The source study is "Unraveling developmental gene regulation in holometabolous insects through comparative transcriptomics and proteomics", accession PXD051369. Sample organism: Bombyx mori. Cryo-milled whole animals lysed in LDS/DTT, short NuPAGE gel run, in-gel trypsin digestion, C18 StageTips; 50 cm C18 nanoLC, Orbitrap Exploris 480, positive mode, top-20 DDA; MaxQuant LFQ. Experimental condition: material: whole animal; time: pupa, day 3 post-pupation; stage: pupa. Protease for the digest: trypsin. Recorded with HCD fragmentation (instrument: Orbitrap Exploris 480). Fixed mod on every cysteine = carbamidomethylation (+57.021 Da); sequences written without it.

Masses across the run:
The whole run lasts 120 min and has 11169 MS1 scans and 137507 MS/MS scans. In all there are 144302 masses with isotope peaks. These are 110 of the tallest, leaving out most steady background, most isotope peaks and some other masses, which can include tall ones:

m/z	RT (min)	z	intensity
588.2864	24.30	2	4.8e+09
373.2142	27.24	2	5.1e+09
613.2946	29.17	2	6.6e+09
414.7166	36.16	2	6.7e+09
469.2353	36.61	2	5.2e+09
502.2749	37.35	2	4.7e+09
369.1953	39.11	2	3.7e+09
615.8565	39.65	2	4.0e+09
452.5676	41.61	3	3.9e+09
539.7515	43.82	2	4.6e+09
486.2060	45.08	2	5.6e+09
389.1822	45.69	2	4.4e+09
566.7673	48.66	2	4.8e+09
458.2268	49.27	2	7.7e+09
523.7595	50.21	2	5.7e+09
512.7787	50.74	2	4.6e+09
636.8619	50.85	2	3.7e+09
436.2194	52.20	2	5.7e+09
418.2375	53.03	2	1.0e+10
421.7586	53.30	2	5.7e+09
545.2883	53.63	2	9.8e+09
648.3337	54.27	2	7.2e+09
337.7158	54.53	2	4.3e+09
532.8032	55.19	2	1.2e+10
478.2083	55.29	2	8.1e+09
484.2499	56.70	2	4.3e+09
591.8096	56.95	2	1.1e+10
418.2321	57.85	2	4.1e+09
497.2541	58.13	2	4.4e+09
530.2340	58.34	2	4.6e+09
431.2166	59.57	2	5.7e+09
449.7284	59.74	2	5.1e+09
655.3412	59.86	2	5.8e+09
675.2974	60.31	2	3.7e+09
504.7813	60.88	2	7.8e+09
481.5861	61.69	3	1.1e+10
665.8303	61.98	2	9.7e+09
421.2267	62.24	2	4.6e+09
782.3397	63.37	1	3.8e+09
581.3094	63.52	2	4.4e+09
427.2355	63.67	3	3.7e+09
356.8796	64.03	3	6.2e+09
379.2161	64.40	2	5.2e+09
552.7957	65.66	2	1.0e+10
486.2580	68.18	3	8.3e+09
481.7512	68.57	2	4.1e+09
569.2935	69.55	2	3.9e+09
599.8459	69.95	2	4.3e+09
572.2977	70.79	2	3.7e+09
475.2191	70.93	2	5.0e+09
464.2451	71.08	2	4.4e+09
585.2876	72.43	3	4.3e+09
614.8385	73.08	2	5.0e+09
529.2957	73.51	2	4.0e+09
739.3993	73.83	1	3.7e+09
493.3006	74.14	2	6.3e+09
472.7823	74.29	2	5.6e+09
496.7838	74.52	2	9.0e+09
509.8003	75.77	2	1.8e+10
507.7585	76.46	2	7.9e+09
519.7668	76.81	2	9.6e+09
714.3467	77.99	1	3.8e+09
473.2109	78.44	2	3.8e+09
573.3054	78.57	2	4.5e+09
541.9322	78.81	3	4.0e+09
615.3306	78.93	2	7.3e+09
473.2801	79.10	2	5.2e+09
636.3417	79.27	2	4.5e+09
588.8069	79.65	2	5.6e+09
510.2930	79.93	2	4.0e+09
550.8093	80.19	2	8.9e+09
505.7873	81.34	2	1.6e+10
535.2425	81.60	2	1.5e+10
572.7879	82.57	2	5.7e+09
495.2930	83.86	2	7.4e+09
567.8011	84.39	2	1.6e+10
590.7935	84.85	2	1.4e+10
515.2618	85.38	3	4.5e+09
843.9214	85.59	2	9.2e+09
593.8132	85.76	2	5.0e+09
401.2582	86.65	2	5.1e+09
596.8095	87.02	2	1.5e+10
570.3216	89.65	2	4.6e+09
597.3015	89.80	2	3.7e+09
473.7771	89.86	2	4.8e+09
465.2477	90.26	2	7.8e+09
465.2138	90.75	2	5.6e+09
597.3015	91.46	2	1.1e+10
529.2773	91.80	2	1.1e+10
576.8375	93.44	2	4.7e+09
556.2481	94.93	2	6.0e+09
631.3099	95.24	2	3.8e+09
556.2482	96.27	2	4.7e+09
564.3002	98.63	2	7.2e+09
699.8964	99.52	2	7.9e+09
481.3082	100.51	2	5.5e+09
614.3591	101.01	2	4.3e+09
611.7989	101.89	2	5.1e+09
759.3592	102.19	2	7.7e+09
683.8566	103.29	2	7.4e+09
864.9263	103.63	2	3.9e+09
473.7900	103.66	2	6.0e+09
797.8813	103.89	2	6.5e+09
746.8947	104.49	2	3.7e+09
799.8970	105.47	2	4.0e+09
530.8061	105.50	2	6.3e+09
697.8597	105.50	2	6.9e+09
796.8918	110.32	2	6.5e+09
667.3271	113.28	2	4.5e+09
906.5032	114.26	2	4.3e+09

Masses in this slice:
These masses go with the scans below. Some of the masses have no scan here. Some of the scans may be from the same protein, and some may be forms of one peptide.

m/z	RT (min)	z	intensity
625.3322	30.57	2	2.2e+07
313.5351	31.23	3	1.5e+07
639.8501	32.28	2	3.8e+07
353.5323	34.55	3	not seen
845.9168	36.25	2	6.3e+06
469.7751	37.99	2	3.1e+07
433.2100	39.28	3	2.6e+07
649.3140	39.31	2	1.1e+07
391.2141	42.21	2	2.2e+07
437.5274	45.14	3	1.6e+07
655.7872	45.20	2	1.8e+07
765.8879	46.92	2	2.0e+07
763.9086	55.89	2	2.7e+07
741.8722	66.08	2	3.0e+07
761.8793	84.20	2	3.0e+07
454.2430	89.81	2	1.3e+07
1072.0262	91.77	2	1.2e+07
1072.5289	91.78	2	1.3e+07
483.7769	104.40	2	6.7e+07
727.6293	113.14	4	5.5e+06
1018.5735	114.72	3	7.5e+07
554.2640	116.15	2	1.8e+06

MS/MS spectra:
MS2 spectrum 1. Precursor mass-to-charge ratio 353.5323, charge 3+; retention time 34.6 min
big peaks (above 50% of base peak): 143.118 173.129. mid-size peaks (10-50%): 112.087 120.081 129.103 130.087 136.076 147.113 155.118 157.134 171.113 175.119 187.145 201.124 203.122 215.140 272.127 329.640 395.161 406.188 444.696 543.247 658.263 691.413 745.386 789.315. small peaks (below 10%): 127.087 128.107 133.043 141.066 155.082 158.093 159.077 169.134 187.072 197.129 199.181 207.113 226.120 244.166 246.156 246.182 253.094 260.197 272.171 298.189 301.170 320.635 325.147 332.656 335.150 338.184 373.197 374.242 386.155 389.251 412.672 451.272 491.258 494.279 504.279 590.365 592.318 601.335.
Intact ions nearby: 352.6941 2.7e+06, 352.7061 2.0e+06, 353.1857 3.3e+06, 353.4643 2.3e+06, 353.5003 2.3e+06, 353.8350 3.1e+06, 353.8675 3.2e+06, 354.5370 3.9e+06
First choice: unidentified

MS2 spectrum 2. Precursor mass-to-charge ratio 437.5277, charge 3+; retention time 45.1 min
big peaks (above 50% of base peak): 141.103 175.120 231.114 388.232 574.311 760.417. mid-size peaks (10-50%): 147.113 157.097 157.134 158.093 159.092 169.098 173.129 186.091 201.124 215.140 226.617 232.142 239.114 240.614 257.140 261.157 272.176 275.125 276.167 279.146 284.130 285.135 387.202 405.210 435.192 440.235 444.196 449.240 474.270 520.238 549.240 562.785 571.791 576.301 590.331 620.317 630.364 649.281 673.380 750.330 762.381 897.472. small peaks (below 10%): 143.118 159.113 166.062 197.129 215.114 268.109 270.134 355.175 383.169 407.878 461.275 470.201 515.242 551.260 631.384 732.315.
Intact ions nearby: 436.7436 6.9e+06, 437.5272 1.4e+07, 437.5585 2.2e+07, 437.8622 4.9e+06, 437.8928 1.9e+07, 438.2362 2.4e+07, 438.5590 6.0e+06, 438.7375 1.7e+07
First choice: EFFHTEDETR
How sure: confident
Source protein: EF-hand domain-containing protein (A0A8R2AKB0)
Assigned peaks: 175.120: y1 | 276.167: y2 | 405.210: y3 | 520.238: y4 | 649.281: y5 | 750.330: y6 | 444.196: y7^2+ | 158.093: y1-NH3 | 387.202: y3-H2O | 732.315: y6-H2O | 435.192: y7-H2O^2+

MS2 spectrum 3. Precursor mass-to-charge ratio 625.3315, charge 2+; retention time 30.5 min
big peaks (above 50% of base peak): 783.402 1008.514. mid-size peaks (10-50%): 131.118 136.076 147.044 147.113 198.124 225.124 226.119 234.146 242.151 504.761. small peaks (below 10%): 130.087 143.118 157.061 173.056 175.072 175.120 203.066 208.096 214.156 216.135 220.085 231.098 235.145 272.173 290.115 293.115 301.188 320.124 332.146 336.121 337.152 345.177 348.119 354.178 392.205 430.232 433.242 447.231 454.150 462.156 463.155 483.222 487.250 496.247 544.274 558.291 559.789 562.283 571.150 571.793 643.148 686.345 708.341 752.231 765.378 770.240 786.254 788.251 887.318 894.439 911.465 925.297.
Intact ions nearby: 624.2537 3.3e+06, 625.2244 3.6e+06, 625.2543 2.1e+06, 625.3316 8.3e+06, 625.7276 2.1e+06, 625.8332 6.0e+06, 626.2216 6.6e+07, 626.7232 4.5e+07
First choice: LQPQPQQEGPK
How sure: confident
Source protein: Putative cuticle protein (BmorCPH28, C0H6I4)
Assigned peaks: 147.113: y1 | 301.188: y3 | 430.232: y4 | 558.291: y5 | 686.345: y6 | 783.402: y7 | 392.205: y7^2+ | 911.465: y8 | 1008.514: y9 | 504.761: y9^2+ | 242.151: b2 | 130.087: y1-NH3 | 894.439: y8-NH3 | 447.231: y8-H2O^2+ | 496.247: y9-NH3^2+ | 559.789: y10-H2O^2+ | 225.124: b2-NH3 | 214.156: a2 | 198.124: QP-CO internal | 226.119: QP internal | 354.178: QPQ internal | 483.222: PQQE internal

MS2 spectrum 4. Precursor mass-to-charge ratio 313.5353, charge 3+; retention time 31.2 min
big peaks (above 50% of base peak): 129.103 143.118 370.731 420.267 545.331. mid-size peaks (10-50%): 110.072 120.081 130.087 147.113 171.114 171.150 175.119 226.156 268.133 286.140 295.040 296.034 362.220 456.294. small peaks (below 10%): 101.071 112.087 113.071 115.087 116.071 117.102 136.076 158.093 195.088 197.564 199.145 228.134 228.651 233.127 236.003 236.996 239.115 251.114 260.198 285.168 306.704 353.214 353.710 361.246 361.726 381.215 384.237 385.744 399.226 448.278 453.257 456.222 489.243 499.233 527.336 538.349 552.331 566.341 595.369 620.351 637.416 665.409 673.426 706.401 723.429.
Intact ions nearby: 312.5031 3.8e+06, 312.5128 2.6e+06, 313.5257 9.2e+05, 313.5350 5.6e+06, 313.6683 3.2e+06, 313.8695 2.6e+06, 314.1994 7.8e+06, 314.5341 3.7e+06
First choice: VVQRPALR
How sure: confident
Source protein: Putative cuticle protein (BmorCPH28, C0H6I4)
Assigned peaks: 175.119: y1 | 456.294: y4 | 228.651: y4^2+ | 306.704: y5^2+ | 370.731: y6^2+ | 420.267: y7^2+ | 199.145: b2 | 158.093: y1-NH3 | 595.369: y5-NH3 | 723.429: y6-NH3 | 362.220: y6-NH3^2+ | 171.150: a2 | 384.237: VQR internal | 453.257: QRPA internal | 101.071: Imm-Q | 112.087: Imm-R-NH3

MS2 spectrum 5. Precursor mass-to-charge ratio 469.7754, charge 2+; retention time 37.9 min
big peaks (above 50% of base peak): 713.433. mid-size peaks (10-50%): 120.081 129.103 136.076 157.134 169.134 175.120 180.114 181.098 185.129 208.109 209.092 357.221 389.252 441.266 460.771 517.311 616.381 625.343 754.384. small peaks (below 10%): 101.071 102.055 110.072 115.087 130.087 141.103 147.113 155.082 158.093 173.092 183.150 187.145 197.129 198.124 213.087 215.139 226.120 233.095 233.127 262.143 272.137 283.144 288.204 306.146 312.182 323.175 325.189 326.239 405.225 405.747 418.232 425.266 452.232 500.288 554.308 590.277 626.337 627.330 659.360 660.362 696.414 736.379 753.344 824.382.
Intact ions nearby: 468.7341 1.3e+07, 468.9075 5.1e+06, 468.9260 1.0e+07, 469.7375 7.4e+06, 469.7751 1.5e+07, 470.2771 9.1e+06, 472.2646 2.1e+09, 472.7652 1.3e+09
First choice: QPPVQTIR
How sure: confident
Source protein: Putative cuticle protein (BmorCPH28, C0H6I4)
Assigned peaks: 175.120: y1 | 288.204: y2 | 389.252: y3 | 517.311: y4 | 616.381: y5 | 713.433: y6 | 357.221: y6^2+ | 405.747: y7^2+ | 226.120: b2 | 323.175: b3 | 158.093: y1-NH3 | 500.288: y4-NH3 | 208.109: b2-H2O | 209.092: b2-NH3 | 306.146: b3-NH3 | 101.071: a1 | 198.124: a2 | 460.771: p-H2O^2+ | 169.134: PV-CO internal | 187.145: TI-CO internal | 197.129: PV internal | 215.139: TI internal | 325.189: PVQ internal

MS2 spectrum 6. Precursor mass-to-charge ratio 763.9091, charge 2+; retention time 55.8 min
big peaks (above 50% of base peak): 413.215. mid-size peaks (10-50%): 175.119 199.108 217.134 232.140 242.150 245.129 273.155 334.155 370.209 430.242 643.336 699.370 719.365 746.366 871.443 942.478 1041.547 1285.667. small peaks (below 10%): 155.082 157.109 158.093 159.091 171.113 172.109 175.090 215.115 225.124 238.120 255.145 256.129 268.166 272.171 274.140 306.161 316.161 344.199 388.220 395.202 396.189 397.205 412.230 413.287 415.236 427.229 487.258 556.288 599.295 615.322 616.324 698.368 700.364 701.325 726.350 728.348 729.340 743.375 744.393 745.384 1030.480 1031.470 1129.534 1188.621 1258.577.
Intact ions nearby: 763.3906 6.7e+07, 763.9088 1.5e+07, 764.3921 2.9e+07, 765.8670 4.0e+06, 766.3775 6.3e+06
First choice: LQPFVAQQQSQPR
How sure: confident
Source protein: Putative cuticle protein (BmorCPH28, C0H6I4)
Assigned peaks: 175.119: y1 | 272.171: y2 | 487.258: y4 | 615.322: y5 | 743.375: y6 | 871.443: y7 | 942.478: y8 | 1041.547: y9 | 1188.621: y10 | 1285.667: y11 | 643.336: y11^2+ | 242.150: b2 | 157.109: y1-H2O | 158.093: y1-NH3 | 255.145: y2-NH3 | 726.350: y6-NH3 | 698.368: y12-H2O^2+ | 225.124: b2-NH3 | 344.199: PFV internal | 415.236: PFVA internal | 427.229: VAQQ internal

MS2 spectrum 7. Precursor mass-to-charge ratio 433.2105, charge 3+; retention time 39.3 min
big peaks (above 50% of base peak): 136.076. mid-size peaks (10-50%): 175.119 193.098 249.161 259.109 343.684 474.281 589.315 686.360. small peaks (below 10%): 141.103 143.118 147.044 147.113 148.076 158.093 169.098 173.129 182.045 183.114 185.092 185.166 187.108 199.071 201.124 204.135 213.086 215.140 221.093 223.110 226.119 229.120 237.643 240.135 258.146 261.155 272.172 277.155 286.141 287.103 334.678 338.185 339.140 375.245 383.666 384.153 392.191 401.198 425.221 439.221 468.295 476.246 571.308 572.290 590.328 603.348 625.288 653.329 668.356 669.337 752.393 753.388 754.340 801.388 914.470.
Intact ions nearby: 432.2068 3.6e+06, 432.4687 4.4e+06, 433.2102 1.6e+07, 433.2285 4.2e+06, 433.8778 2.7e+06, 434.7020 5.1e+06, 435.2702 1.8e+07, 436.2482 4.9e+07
First choice: YGYIDPDGNKR
How sure: confident
Source protein: Putative cuticle protein (BmorCPH28, C0H6I4)
Assigned peaks: 175.119: y1 | 474.281: y4 | 237.643: y4^2+ | 686.360: y6 | 343.684: y6^2+ | 801.388: y7 | 401.198: y7^2+ | 914.470: y8 | 221.093: b2 | 384.153: b3 | 158.093: y1-NH3 | 668.356: y6-H2O | 669.337: y6-NH3 | 334.678: y6-H2O^2+ | 392.191: y7-H2O^2+ | 193.098: a2 | 185.092: DP-CO internal | 201.124: ID-CO internal | 213.086: DP internal | 229.120: ID internal | 249.161: YI-CO internal | 277.155: YI internal | 136.076: Imm-Y

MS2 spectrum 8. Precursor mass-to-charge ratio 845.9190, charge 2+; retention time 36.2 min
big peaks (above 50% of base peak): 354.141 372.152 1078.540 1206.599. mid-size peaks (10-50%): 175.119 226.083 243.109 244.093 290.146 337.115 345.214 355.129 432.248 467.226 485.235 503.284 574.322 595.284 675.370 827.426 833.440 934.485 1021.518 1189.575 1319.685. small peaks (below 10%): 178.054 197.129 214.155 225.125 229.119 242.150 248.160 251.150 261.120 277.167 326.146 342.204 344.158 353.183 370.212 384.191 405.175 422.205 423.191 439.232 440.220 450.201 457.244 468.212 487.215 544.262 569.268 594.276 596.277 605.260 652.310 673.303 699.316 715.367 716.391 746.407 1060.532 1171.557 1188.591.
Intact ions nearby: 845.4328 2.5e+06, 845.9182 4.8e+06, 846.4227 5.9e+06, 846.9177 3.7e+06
First choice: ENQLQGSTSATAASPTK
How sure: confident
Source protein: Putative cuticle protein (BmorCPH28, C0H6I4)
Assigned peaks: 248.160: y2 | 345.214: y3 | 432.248: y4 | 503.284: y5 | 574.322: y6 | 675.370: y7 | 746.407: y8 | 833.440: y9 | 934.485: y10 | 1021.518: y11 | 1078.540: y12 | 1206.599: y13 | 1319.685: y14 | 244.093: b2 | 372.152: b3 | 485.235: b4 | 1060.532: y12-H2O | 1188.591: y13-H2O | 1189.575: y13-NH3 | 715.367: y15-H2O^2+ | 226.083: b2-H2O | 354.141: b3-H2O | 355.129: b3-NH3 | 467.226: b4-H2O | 468.212: b4-NH3 | 595.284: b5-H2O | 652.310: b6-H2O | 344.158: a3 | 457.244: a4 | 214.155: QL-CO internal | 242.150: QL internal | 243.109: NQ internal | 370.212: QLQ internal

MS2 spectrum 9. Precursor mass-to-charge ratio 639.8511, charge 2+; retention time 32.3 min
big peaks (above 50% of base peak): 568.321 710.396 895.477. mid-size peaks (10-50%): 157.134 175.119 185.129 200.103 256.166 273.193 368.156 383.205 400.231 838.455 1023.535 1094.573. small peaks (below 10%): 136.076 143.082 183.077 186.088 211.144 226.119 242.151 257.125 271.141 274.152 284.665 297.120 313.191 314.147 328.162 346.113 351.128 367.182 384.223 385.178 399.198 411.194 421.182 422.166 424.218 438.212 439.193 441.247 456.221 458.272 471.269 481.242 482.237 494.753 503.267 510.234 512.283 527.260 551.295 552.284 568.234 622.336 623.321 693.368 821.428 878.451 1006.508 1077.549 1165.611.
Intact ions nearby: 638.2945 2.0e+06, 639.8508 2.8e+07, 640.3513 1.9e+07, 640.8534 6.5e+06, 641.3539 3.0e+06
First choice: LAAQGQAAPAPQR
How sure: confident
Source protein: Putative cuticle protein (BmorCPH28, C0H6I4)
Assigned peaks: 175.119: y1 | 400.231: y3 | 471.269: y4 | 568.321: y5 | 710.396: y7 | 838.455: y8 | 895.477: y9 | 1023.535: y10 | 1094.573: y11 | 1165.611: y12 | 185.129: b2 | 256.166: b3 | 384.223: b4 | 441.247: b5 | 383.205: y3-NH3 | 821.428: y8-NH3 | 878.451: y9-NH3 | 1006.508: y10-NH3 | 1077.549: y11-NH3 | 424.218: b5-NH3 | 551.295: b6-H2O | 552.284: b6-NH3 | 622.336: b7-H2O | 623.321: b7-NH3 | 693.368: b8-H2O | 157.134: a2 | 143.082: AA internal | 186.088: QG internal | 200.103: AQ internal | 226.119: PQ internal | 257.125: AQG internal | 271.141: AAQ internal | 314.147: QGQ internal | 328.162: AAQG internal

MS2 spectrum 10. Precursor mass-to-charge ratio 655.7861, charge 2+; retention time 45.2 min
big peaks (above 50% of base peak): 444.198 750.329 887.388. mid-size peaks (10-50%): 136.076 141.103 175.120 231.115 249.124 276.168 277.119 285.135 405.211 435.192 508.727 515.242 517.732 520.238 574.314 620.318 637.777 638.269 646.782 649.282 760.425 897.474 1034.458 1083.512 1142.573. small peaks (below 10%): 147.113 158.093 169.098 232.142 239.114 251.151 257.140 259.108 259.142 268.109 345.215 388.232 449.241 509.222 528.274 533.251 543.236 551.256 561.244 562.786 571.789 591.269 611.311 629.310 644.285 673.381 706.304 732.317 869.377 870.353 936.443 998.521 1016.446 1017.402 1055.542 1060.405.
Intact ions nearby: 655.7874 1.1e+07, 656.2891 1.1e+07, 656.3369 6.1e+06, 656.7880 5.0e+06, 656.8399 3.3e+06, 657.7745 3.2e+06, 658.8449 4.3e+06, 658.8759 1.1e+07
Same neutral mass as scan 2, at another charge and at about the same time. The peaks in common include that scan's y1, y2, y3, y4, y5, y6 and y7^2+.
First choice: EFFHTEDETR
How sure: confident
Source protein: EF-hand domain-containing protein (A0A8R2AKB0)
Assigned peaks: 175.120: y1 | 276.168: y2 | 405.211: y3 | 520.238: y4 | 649.282: y5 | 750.329: y6 | 887.388: y7 | 444.198: y7^2+ | 1034.458: y8 | 517.732: y8^2+ | 591.269: y9^2+ | 277.119: b2 | 561.244: b4 | 158.093: y1-NH3 | 259.142: y2-NH3 | 732.317: y6-H2O | 869.377: y7-H2O | 435.192: y7-H2O^2+ | 1016.446: y8-H2O | 508.727: y8-H2O^2+ | 509.222: y8-NH3^2+ | 259.108: b2-H2O | 543.236: b4-H2O | 644.285: b5-H2O | 1017.402: b8-H2O | 249.124: a2 | 533.251: a4 | 646.782: p-H2O^2+ | 239.114: HT internal | 257.140: FH-CO internal | 285.135: FH internal

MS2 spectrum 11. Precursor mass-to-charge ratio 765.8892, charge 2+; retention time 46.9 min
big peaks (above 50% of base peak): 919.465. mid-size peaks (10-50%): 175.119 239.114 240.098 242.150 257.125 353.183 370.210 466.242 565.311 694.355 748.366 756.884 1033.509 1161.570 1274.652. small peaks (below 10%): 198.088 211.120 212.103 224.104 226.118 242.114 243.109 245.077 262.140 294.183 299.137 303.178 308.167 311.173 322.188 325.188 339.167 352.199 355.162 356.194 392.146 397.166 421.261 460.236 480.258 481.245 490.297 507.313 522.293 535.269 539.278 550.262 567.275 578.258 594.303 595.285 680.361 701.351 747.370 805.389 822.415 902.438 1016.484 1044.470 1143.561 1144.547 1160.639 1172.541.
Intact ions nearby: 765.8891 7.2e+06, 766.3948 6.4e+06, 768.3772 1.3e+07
First choice: QQLQNPQEVYQR
How sure: confident
Source protein: Putative cuticle protein (BmorCPH28, C0H6I4)
Assigned peaks: 175.119: y1 | 303.178: y2 | 466.242: y3 | 565.311: y4 | 694.355: y5 | 822.415: y6 | 919.465: y7 | 460.236: y7^2+ | 1033.509: y8 | 1161.570: y9 | 1274.652: y10 | 257.125: b2 | 370.210: b3 | 805.389: y6-NH3 | 902.438: y7-NH3 | 1016.484: y8-NH3 | 1143.561: y9-H2O | 1144.547: y9-NH3 | 239.114: b2-H2O | 240.098: b2-NH3 | 352.199: b3-H2O | 353.183: b3-NH3 | 480.258: b4-H2O | 481.245: b4-NH3 | 594.303: b5-H2O | 595.285: b5-NH3 | 756.884: p-H2O^2+ | 212.103: NP internal | 226.118: PQ internal | 242.150: QL internal | 243.109: QN internal | 355.162: PQE internal | 356.194: LQN internal

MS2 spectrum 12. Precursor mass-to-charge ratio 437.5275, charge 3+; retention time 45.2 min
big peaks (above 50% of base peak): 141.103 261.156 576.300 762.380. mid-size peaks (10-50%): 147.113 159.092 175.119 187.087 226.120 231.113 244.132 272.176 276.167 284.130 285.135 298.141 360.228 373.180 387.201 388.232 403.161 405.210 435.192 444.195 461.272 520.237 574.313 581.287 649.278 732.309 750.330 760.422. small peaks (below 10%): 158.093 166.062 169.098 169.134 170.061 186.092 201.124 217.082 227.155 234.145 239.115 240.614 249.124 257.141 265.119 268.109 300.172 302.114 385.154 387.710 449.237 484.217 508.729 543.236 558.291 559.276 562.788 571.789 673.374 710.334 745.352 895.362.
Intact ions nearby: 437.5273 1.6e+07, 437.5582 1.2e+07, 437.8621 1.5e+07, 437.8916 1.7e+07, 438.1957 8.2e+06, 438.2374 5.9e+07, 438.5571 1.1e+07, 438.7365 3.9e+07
Same precursor as scan 2 and at about the same time. Recurring here: scan 2's y1, y2, y3, y4, y5, y6 and y7^2+.
First choice: EFFHTEDETR
How sure: confident
Source protein: EF-hand domain-containing protein (A0A8R2AKB0)
Assigned peaks: 175.119: y1 | 276.167: y2 | 405.210: y3 | 520.237: y4 | 649.278: y5 | 750.330: y6 | 444.195: y7^2+ | 158.093: y1-NH3 | 387.201: y3-H2O | 435.192: y7-H2O^2+ | 508.729: y8-H2O^2+ | 543.236: b4-H2O | 249.124: a2

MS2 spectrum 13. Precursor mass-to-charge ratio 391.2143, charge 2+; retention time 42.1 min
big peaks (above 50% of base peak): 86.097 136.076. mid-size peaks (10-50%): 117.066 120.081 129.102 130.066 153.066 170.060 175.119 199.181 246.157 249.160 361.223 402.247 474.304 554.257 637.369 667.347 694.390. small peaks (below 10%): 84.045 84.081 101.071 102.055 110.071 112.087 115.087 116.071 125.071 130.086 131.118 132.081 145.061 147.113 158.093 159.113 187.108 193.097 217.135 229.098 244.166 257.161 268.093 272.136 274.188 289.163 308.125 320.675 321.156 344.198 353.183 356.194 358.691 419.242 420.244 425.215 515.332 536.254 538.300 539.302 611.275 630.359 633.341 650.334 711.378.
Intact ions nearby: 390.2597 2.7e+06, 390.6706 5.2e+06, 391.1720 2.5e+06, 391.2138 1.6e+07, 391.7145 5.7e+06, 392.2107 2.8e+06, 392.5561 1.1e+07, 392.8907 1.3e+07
First choice: SGYISVR
How sure: confident
Source protein: EF-hand domain-containing protein (A0A8R2AKB0)
Assigned peaks: 175.119: y1 | 274.188: y2 | 361.223: y3 | 474.304: y4 | 637.369: y5 | 694.390: y6 | 145.061: b2 | 308.125: b3 | 158.093: y1-NH3 | 257.161: y2-NH3 | 344.198: y3-NH3 | 117.066: a2 | 159.113: SV-CO internal | 187.108: SV internal | 86.097: Imm-L/I | 112.087: Imm-R-NH3 | 136.076: Imm-Y

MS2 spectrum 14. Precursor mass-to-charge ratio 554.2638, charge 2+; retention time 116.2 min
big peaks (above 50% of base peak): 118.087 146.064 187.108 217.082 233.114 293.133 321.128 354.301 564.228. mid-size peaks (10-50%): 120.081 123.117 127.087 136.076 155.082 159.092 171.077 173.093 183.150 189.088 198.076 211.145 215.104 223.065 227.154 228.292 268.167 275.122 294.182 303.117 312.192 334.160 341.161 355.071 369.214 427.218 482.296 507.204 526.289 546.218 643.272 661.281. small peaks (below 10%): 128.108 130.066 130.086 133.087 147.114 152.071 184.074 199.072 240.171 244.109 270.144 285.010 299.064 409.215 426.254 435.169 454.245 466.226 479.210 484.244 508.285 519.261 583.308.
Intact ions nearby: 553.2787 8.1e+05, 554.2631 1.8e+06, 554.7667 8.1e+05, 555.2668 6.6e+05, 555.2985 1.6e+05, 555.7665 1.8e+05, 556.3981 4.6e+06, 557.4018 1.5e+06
First choice: (+26)-M(ox)FWGPLTDV
How sure: leaning
Source protein: EF-hand domain-containing protein (A0A8R2AKB0), if the peptide is right
Assigned peaks: 118.087: y1 | 233.114: y2 | 334.160: y3 | 321.128: b2 | 507.204: b3 | 564.228: b4 | 661.281: b5 | 215.104: y2-H2O | 526.289: y5-H2O | 583.308: y6-H2O | 303.117: b2-H2O | 546.218: b4-H2O | 643.272: b5-H2O | 146.064: a1 | 293.133: a2 | 479.210: a3 | 127.087: GP-CO internal | 155.082: GP internal | 183.150: PL-CO internal | 189.088: TD-CO internal | 199.072: TD-H2O internal | 211.145: PL internal | 217.082: TD internal | 244.109: WG internal | 268.167: GPL internal | 294.182: PLT-H2O internal | 312.192: PLT internal | 341.161: WGP internal | 369.214: GPLT internal | 427.218: PLTD internal | 454.245: WGPL internal | 120.081: Imm-F | 159.092: Imm-W

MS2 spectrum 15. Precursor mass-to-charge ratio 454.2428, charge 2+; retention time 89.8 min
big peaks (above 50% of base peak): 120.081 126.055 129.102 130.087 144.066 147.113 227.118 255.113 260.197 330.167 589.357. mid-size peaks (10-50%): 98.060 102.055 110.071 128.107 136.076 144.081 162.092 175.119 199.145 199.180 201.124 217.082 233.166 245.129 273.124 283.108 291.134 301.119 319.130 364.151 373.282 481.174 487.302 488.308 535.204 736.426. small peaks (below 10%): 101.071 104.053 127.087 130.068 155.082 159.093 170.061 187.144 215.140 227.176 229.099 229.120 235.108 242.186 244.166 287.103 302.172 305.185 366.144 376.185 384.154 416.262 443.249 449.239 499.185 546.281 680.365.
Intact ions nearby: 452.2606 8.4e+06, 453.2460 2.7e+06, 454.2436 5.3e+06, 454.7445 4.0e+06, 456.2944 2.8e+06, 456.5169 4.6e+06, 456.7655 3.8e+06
First choice: (ac)-EFTDIIK
How sure: fairly confident
Source protein: EF-hand domain-containing protein (A0A8R2AKB0)
Assigned peaks: 147.113: y1 | 260.197: y2 | 373.282: y3 | 488.308: y4 | 589.357: y5 | 736.426: y6 | 319.130: b2 | 535.204: b4 | 129.102: y1-H2O | 130.087: y1-NH3 | 242.186: y2-H2O | 301.119: b2-H2O | 144.066: a1 | 291.134: a2 | 199.180: II-CO internal | 201.124: DI-CO internal | 217.082: TD internal | 227.176: II internal | 229.120: DI internal | 330.167: TDI internal | 364.151: FTD internal | 443.249: TDII internal | 102.055: Imm-E | 120.081: Imm-F

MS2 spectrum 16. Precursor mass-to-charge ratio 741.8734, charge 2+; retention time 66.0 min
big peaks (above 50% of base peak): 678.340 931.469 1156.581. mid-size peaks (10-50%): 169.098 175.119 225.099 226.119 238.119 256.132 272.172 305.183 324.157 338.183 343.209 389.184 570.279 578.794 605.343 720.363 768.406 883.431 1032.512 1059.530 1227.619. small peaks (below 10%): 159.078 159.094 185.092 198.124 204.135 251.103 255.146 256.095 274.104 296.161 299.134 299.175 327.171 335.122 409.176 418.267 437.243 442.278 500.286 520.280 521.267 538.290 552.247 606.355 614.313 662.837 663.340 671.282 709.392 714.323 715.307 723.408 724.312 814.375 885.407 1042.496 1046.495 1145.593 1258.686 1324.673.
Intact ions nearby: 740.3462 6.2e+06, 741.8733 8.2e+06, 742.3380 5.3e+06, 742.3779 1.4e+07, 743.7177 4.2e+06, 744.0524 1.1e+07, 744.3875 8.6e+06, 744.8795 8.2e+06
First choice: ASPAPQYYYVAPR
How sure: confident
Source protein: Putative cuticle protein (BmorCPH28, C0H6I4)
Assigned peaks: 175.119: y1 | 272.172: y2 | 343.209: y3 | 442.278: y4 | 605.343: y5 | 768.406: y6 | 931.469: y7 | 1059.530: y8 | 1156.581: y9 | 578.794: y9^2+ | 1227.619: y10 | 614.313: y10^2+ | 1324.673: y11 | 662.837: y11^2+ | 159.078: b2 | 256.132: b3 | 327.171: b4 | 255.146: y2-NH3 | 1042.496: y8-NH3 | 570.279: y9-NH3^2+ | 238.119: b3-H2O | 169.098: PA internal | 185.092: SP internal | 198.124: PQ-CO internal | 226.119: PQ internal | 389.184: PQY internal | 552.247: PQYY internal | 715.307: PQYYY internal | 814.375: PQYYYV internal | 663.340: y11^2+ isotope
Further peaks fit a co-eluting peptide: SHIIPSAASFEAPR/2 at m/z 741.89, with 225.099: b2 | 338.183: b3 | 1032.512: y10 | 1145.593: y11 | 1258.686: y12

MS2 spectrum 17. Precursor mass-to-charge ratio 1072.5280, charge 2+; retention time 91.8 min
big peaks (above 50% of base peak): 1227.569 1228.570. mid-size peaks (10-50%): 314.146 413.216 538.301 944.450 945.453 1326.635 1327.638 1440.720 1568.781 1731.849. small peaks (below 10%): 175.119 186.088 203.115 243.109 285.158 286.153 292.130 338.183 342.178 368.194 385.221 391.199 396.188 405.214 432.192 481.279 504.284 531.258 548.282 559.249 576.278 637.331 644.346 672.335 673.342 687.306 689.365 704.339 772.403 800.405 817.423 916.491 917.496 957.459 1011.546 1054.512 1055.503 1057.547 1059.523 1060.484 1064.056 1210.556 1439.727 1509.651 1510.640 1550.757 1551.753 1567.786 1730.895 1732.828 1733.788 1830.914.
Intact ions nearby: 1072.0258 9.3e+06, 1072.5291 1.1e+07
First choice: AGGQVYQLVPADQYDSIYR with an M+1 precursor
How sure: confident
Source protein: Putative cuticle protein (BmorCPH28, C0H6I4)
Assigned peaks: 175.119: y1 | 338.183: y2 | 538.301: y4 | 944.450: y7 | 1227.569: y10 | 1326.635: y11 | 1439.727: y12 | 1567.786: y13 | 186.088: b3 | 314.146: b4 | 413.216: b5 | 576.278: b6 | 704.339: b7 | 817.423: b8 | 916.491: b9 | 1550.757: y13-NH3 | 396.188: b5-NH3 | 559.249: b6-NH3 | 687.306: b7-NH3 | 286.153: a4 | 385.221: a5 | 548.282: a6 | 243.109: GGQ internal | 285.158: GQV internal | 292.130: YQ internal | 342.178: GGQV internal | 391.199: QVY internal | 405.214: YQL internal | 504.284: VYQL internal | 917.496: b9 isotope | 945.453: y7 isotope | 1228.570: y10 isotope | 1327.638: y11 isotope | 1440.720: y12 isotope | 1551.753: y13-NH3 isotope | 1568.781: y13 isotope

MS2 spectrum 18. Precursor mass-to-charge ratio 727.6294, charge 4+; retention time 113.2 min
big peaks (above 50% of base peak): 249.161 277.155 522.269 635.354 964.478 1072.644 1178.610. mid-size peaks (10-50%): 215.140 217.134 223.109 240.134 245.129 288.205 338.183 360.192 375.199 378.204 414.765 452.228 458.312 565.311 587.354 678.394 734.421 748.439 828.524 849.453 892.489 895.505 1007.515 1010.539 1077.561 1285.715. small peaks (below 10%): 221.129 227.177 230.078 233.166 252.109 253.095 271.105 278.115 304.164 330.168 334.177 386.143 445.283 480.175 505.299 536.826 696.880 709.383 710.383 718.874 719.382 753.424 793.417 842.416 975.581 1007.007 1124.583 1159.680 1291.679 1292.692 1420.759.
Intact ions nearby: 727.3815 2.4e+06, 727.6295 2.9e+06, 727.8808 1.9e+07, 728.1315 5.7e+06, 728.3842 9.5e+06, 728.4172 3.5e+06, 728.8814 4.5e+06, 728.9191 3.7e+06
First choice: TVHNILDVDKDGLISYNDFLLFAER
How sure: confident
Source protein: EF-hand domain-containing protein (A0A8R2AKB0)
Assigned peaks: 304.164: y2 | 375.199: y3 | 522.269: y4 | 635.354: y5 | 748.439: y6 | 895.505: y7 | 1010.539: y8 | 1124.583: y9 | 338.183: b3 | 452.228: b4 | 565.311: b5 | 678.394: b6 | 793.417: b7 | 892.489: b8 | 1007.515: b9 | 1420.759: b13 | 1007.007: b18^2+ | 445.283: LLFA internal | 480.175: SYND internal

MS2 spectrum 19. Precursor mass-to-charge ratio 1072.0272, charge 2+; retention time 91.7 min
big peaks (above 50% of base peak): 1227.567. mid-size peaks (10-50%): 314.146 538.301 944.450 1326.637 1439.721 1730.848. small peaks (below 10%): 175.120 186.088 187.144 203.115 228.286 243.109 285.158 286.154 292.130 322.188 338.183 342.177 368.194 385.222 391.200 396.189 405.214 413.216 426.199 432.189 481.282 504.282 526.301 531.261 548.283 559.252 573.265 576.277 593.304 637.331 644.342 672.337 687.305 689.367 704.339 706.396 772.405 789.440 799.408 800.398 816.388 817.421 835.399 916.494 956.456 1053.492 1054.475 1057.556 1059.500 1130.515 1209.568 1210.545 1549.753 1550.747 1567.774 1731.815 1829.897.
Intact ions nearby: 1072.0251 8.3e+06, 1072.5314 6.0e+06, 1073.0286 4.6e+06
First choice: AGGQVYQLVPADQYDSIYR
How sure: confident
Source protein: Putative cuticle protein (BmorCPH28, C0H6I4)
Assigned peaks: 175.120: y1 | 338.183: y2 | 538.301: y4 | 816.388: y6 | 944.450: y7 | 1130.515: y9 | 1227.567: y10 | 1326.637: y11 | 1439.721: y12 | 1567.774: y13 | 1730.848: y14 | 1829.897: y15 | 186.088: b3 | 314.146: b4 | 413.216: b5 | 576.277: b6 | 704.339: b7 | 817.421: b8 | 916.494: b9 | 1209.568: y10-H2O | 1210.545: y10-NH3 | 1550.747: y13-NH3 | 396.189: b5-NH3 | 559.252: b6-NH3 | 799.408: b8-H2O | 800.398: b8-NH3 | 286.154: a4 | 385.222: a5 | 548.283: a6 | 243.109: GGQ internal | 285.158: GQV internal | 292.130: YQ internal | 342.177: GGQV internal | 391.200: QVY internal | 405.214: YQL internal | 504.282: VYQL internal

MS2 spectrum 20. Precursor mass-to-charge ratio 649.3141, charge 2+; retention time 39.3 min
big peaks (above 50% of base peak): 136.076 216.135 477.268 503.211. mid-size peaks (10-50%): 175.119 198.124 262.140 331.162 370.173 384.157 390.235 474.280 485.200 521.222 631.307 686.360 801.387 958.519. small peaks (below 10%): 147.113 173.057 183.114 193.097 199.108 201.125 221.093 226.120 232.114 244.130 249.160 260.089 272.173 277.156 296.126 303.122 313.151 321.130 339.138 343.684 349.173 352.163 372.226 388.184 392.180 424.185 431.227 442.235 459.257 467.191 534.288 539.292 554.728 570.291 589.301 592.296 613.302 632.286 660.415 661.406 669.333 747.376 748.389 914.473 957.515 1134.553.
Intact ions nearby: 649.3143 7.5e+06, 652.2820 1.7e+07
Same neutral mass as scan 7, at another charge and at about the same time. The peaks in common include that scan's b2, b3, y1, y4, y6, y6^2+, y7 and y8.
First choice: YGYIDPDGNKR
How sure: confident
Source protein: Putative cuticle protein (BmorCPH28, C0H6I4)
Assigned peaks: 175.119: y1 | 474.280: y4 | 589.301: y5 | 686.360: y6 | 343.684: y6^2+ | 801.387: y7 | 914.473: y8 | 1134.553: y10 | 221.093: b2 | 384.157: b3 | 669.333: y6-NH3 | 193.097: a2 | 392.180: YID internal | 136.076: Imm-Y

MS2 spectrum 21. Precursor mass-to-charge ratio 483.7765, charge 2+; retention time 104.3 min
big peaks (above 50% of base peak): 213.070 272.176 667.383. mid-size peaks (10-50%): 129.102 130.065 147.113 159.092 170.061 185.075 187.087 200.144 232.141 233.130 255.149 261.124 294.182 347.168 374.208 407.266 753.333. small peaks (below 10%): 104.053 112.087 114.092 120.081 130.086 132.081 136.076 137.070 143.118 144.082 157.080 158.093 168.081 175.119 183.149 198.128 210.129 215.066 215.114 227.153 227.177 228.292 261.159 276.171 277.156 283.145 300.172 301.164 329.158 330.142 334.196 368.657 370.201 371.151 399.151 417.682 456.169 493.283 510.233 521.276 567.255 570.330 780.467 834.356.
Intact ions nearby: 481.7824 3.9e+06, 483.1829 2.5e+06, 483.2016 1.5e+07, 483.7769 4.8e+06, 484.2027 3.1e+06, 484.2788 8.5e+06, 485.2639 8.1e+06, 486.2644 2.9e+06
First choice: WLPYLFK
How sure: confident
Source protein: EF-hand domain-containing protein (A0A8R2AKB0)
Assigned peaks: 147.113: y1 | 294.182: y2 | 407.266: y3 | 570.330: y4 | 667.383: y5 | 334.196: y5^2+ | 780.467: y6 | 300.172: b2 | 129.102: y1-H2O | 130.086: y1-NH3 | 276.171: y2-H2O | 277.156: y2-NH3 | 272.176: a2 | 374.208: LPY internal | 521.276: PYLF internal | 120.081: Imm-F | 136.076: Imm-Y | 159.092: Imm-W

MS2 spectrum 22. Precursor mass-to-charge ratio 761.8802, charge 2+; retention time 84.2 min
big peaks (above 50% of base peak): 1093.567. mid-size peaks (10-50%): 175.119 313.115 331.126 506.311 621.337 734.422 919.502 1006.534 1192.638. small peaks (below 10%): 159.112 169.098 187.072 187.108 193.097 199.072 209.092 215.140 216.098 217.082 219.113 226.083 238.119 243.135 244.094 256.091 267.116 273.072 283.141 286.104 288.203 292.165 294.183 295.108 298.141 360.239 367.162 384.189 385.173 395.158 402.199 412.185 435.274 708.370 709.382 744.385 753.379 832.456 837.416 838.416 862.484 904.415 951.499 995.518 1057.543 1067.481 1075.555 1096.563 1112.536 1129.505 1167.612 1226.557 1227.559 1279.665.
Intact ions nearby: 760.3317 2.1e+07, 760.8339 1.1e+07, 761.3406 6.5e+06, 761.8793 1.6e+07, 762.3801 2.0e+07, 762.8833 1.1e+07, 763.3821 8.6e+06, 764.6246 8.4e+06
First choice: GGESVSSGQIDAFLR
How sure: confident
Source protein: Putative cuticle protein (BmorCPH28, C0H6I4)
Assigned peaks: 175.119: y1 | 288.203: y2 | 435.274: y3 | 506.311: y4 | 621.337: y5 | 734.422: y6 | 862.484: y7 | 919.502: y8 | 1006.534: y9 | 1093.567: y10 | 1192.638: y11 | 1279.665: y12 | 244.094: b3 | 331.126: b4 | 1075.555: y10-H2O | 226.083: b3-H2O | 313.115: b4-H2O | 412.185: b5-H2O | 216.098: a3 | 159.112: SV-CO internal | 169.098: SV-H2O internal | 187.072: GE internal | 187.108: SV internal | 199.072: ES-H2O internal | 217.082: ES internal | 219.113: AF internal

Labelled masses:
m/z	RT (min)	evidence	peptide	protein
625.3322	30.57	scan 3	LQPQPQQEGPK	BmorCPH28
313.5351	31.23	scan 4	VVQRPALR	BmorCPH28
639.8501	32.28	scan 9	LAAQGQAAPAPQR	BmorCPH28
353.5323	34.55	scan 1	unassigned	-
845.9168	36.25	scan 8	ENQLQGSTSATAASPTK	BmorCPH28
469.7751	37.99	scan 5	QPPVQTIR	BmorCPH28
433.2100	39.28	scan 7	YGYIDPDGNKR	BmorCPH28
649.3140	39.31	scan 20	YGYIDPDGNKR	BmorCPH28
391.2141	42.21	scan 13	SGYISVR	EF-hand domain-containing protein (A0A8R2AKB0)
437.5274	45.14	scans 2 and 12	EFFHTEDETR	EF-hand domain-containing protein (A0A8R2AKB0)
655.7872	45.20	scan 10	EFFHTEDETR	EF-hand domain-containing protein (A0A8R2AKB0)
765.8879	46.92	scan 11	QQLQNPQEVYQR	BmorCPH28
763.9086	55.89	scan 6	LQPFVAQQQSQPR	BmorCPH28
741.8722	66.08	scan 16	ASPAPQYYYVAPR	BmorCPH28
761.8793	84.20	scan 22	GGESVSSGQIDAFLR	BmorCPH28
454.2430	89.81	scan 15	(ac)-EFTDIIK	EF-hand domain-containing protein (A0A8R2AKB0)
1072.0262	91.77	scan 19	AGGQVYQLVPADQYDSIYR	BmorCPH28
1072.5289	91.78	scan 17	AGGQVYQLVPADQYDSIYR with an M+1 precursor	BmorCPH28
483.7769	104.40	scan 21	WLPYLFK	EF-hand domain-containing protein (A0A8R2AKB0)
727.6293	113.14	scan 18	TVHNILDVDKDGLISYNDFLLFAER	EF-hand domain-containing protein (A0A8R2AKB0)
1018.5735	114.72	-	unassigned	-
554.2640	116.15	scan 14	(+26)-M(ox)FWGPLTDV (uncertain)	EF-hand domain-containing protein (A0A8R2AKB0), if the peptide is right

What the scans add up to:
- Scans 2, 10, 12, 13, 15, 18 and 21: 5 peptides of EF-hand domain-containing protein (A0A8R2AKB0). These scans cover residues 116-140, 154-160, 201-207, 214-220 and 262-271 of its 283 residues. Scan 14 may belong here too.
- Scans 3, 4, 5, 6, 7, 8, 9, 11, 16, 17, 19, 20 and 22: 11 peptides of Putative cuticle protein (BmorCPH28, C0H6I4). These scans cover residues 44-62, 85-103, 140-150, 232-239, 320-336, 384-396, 420-431 and 470-510 of its 516 residues.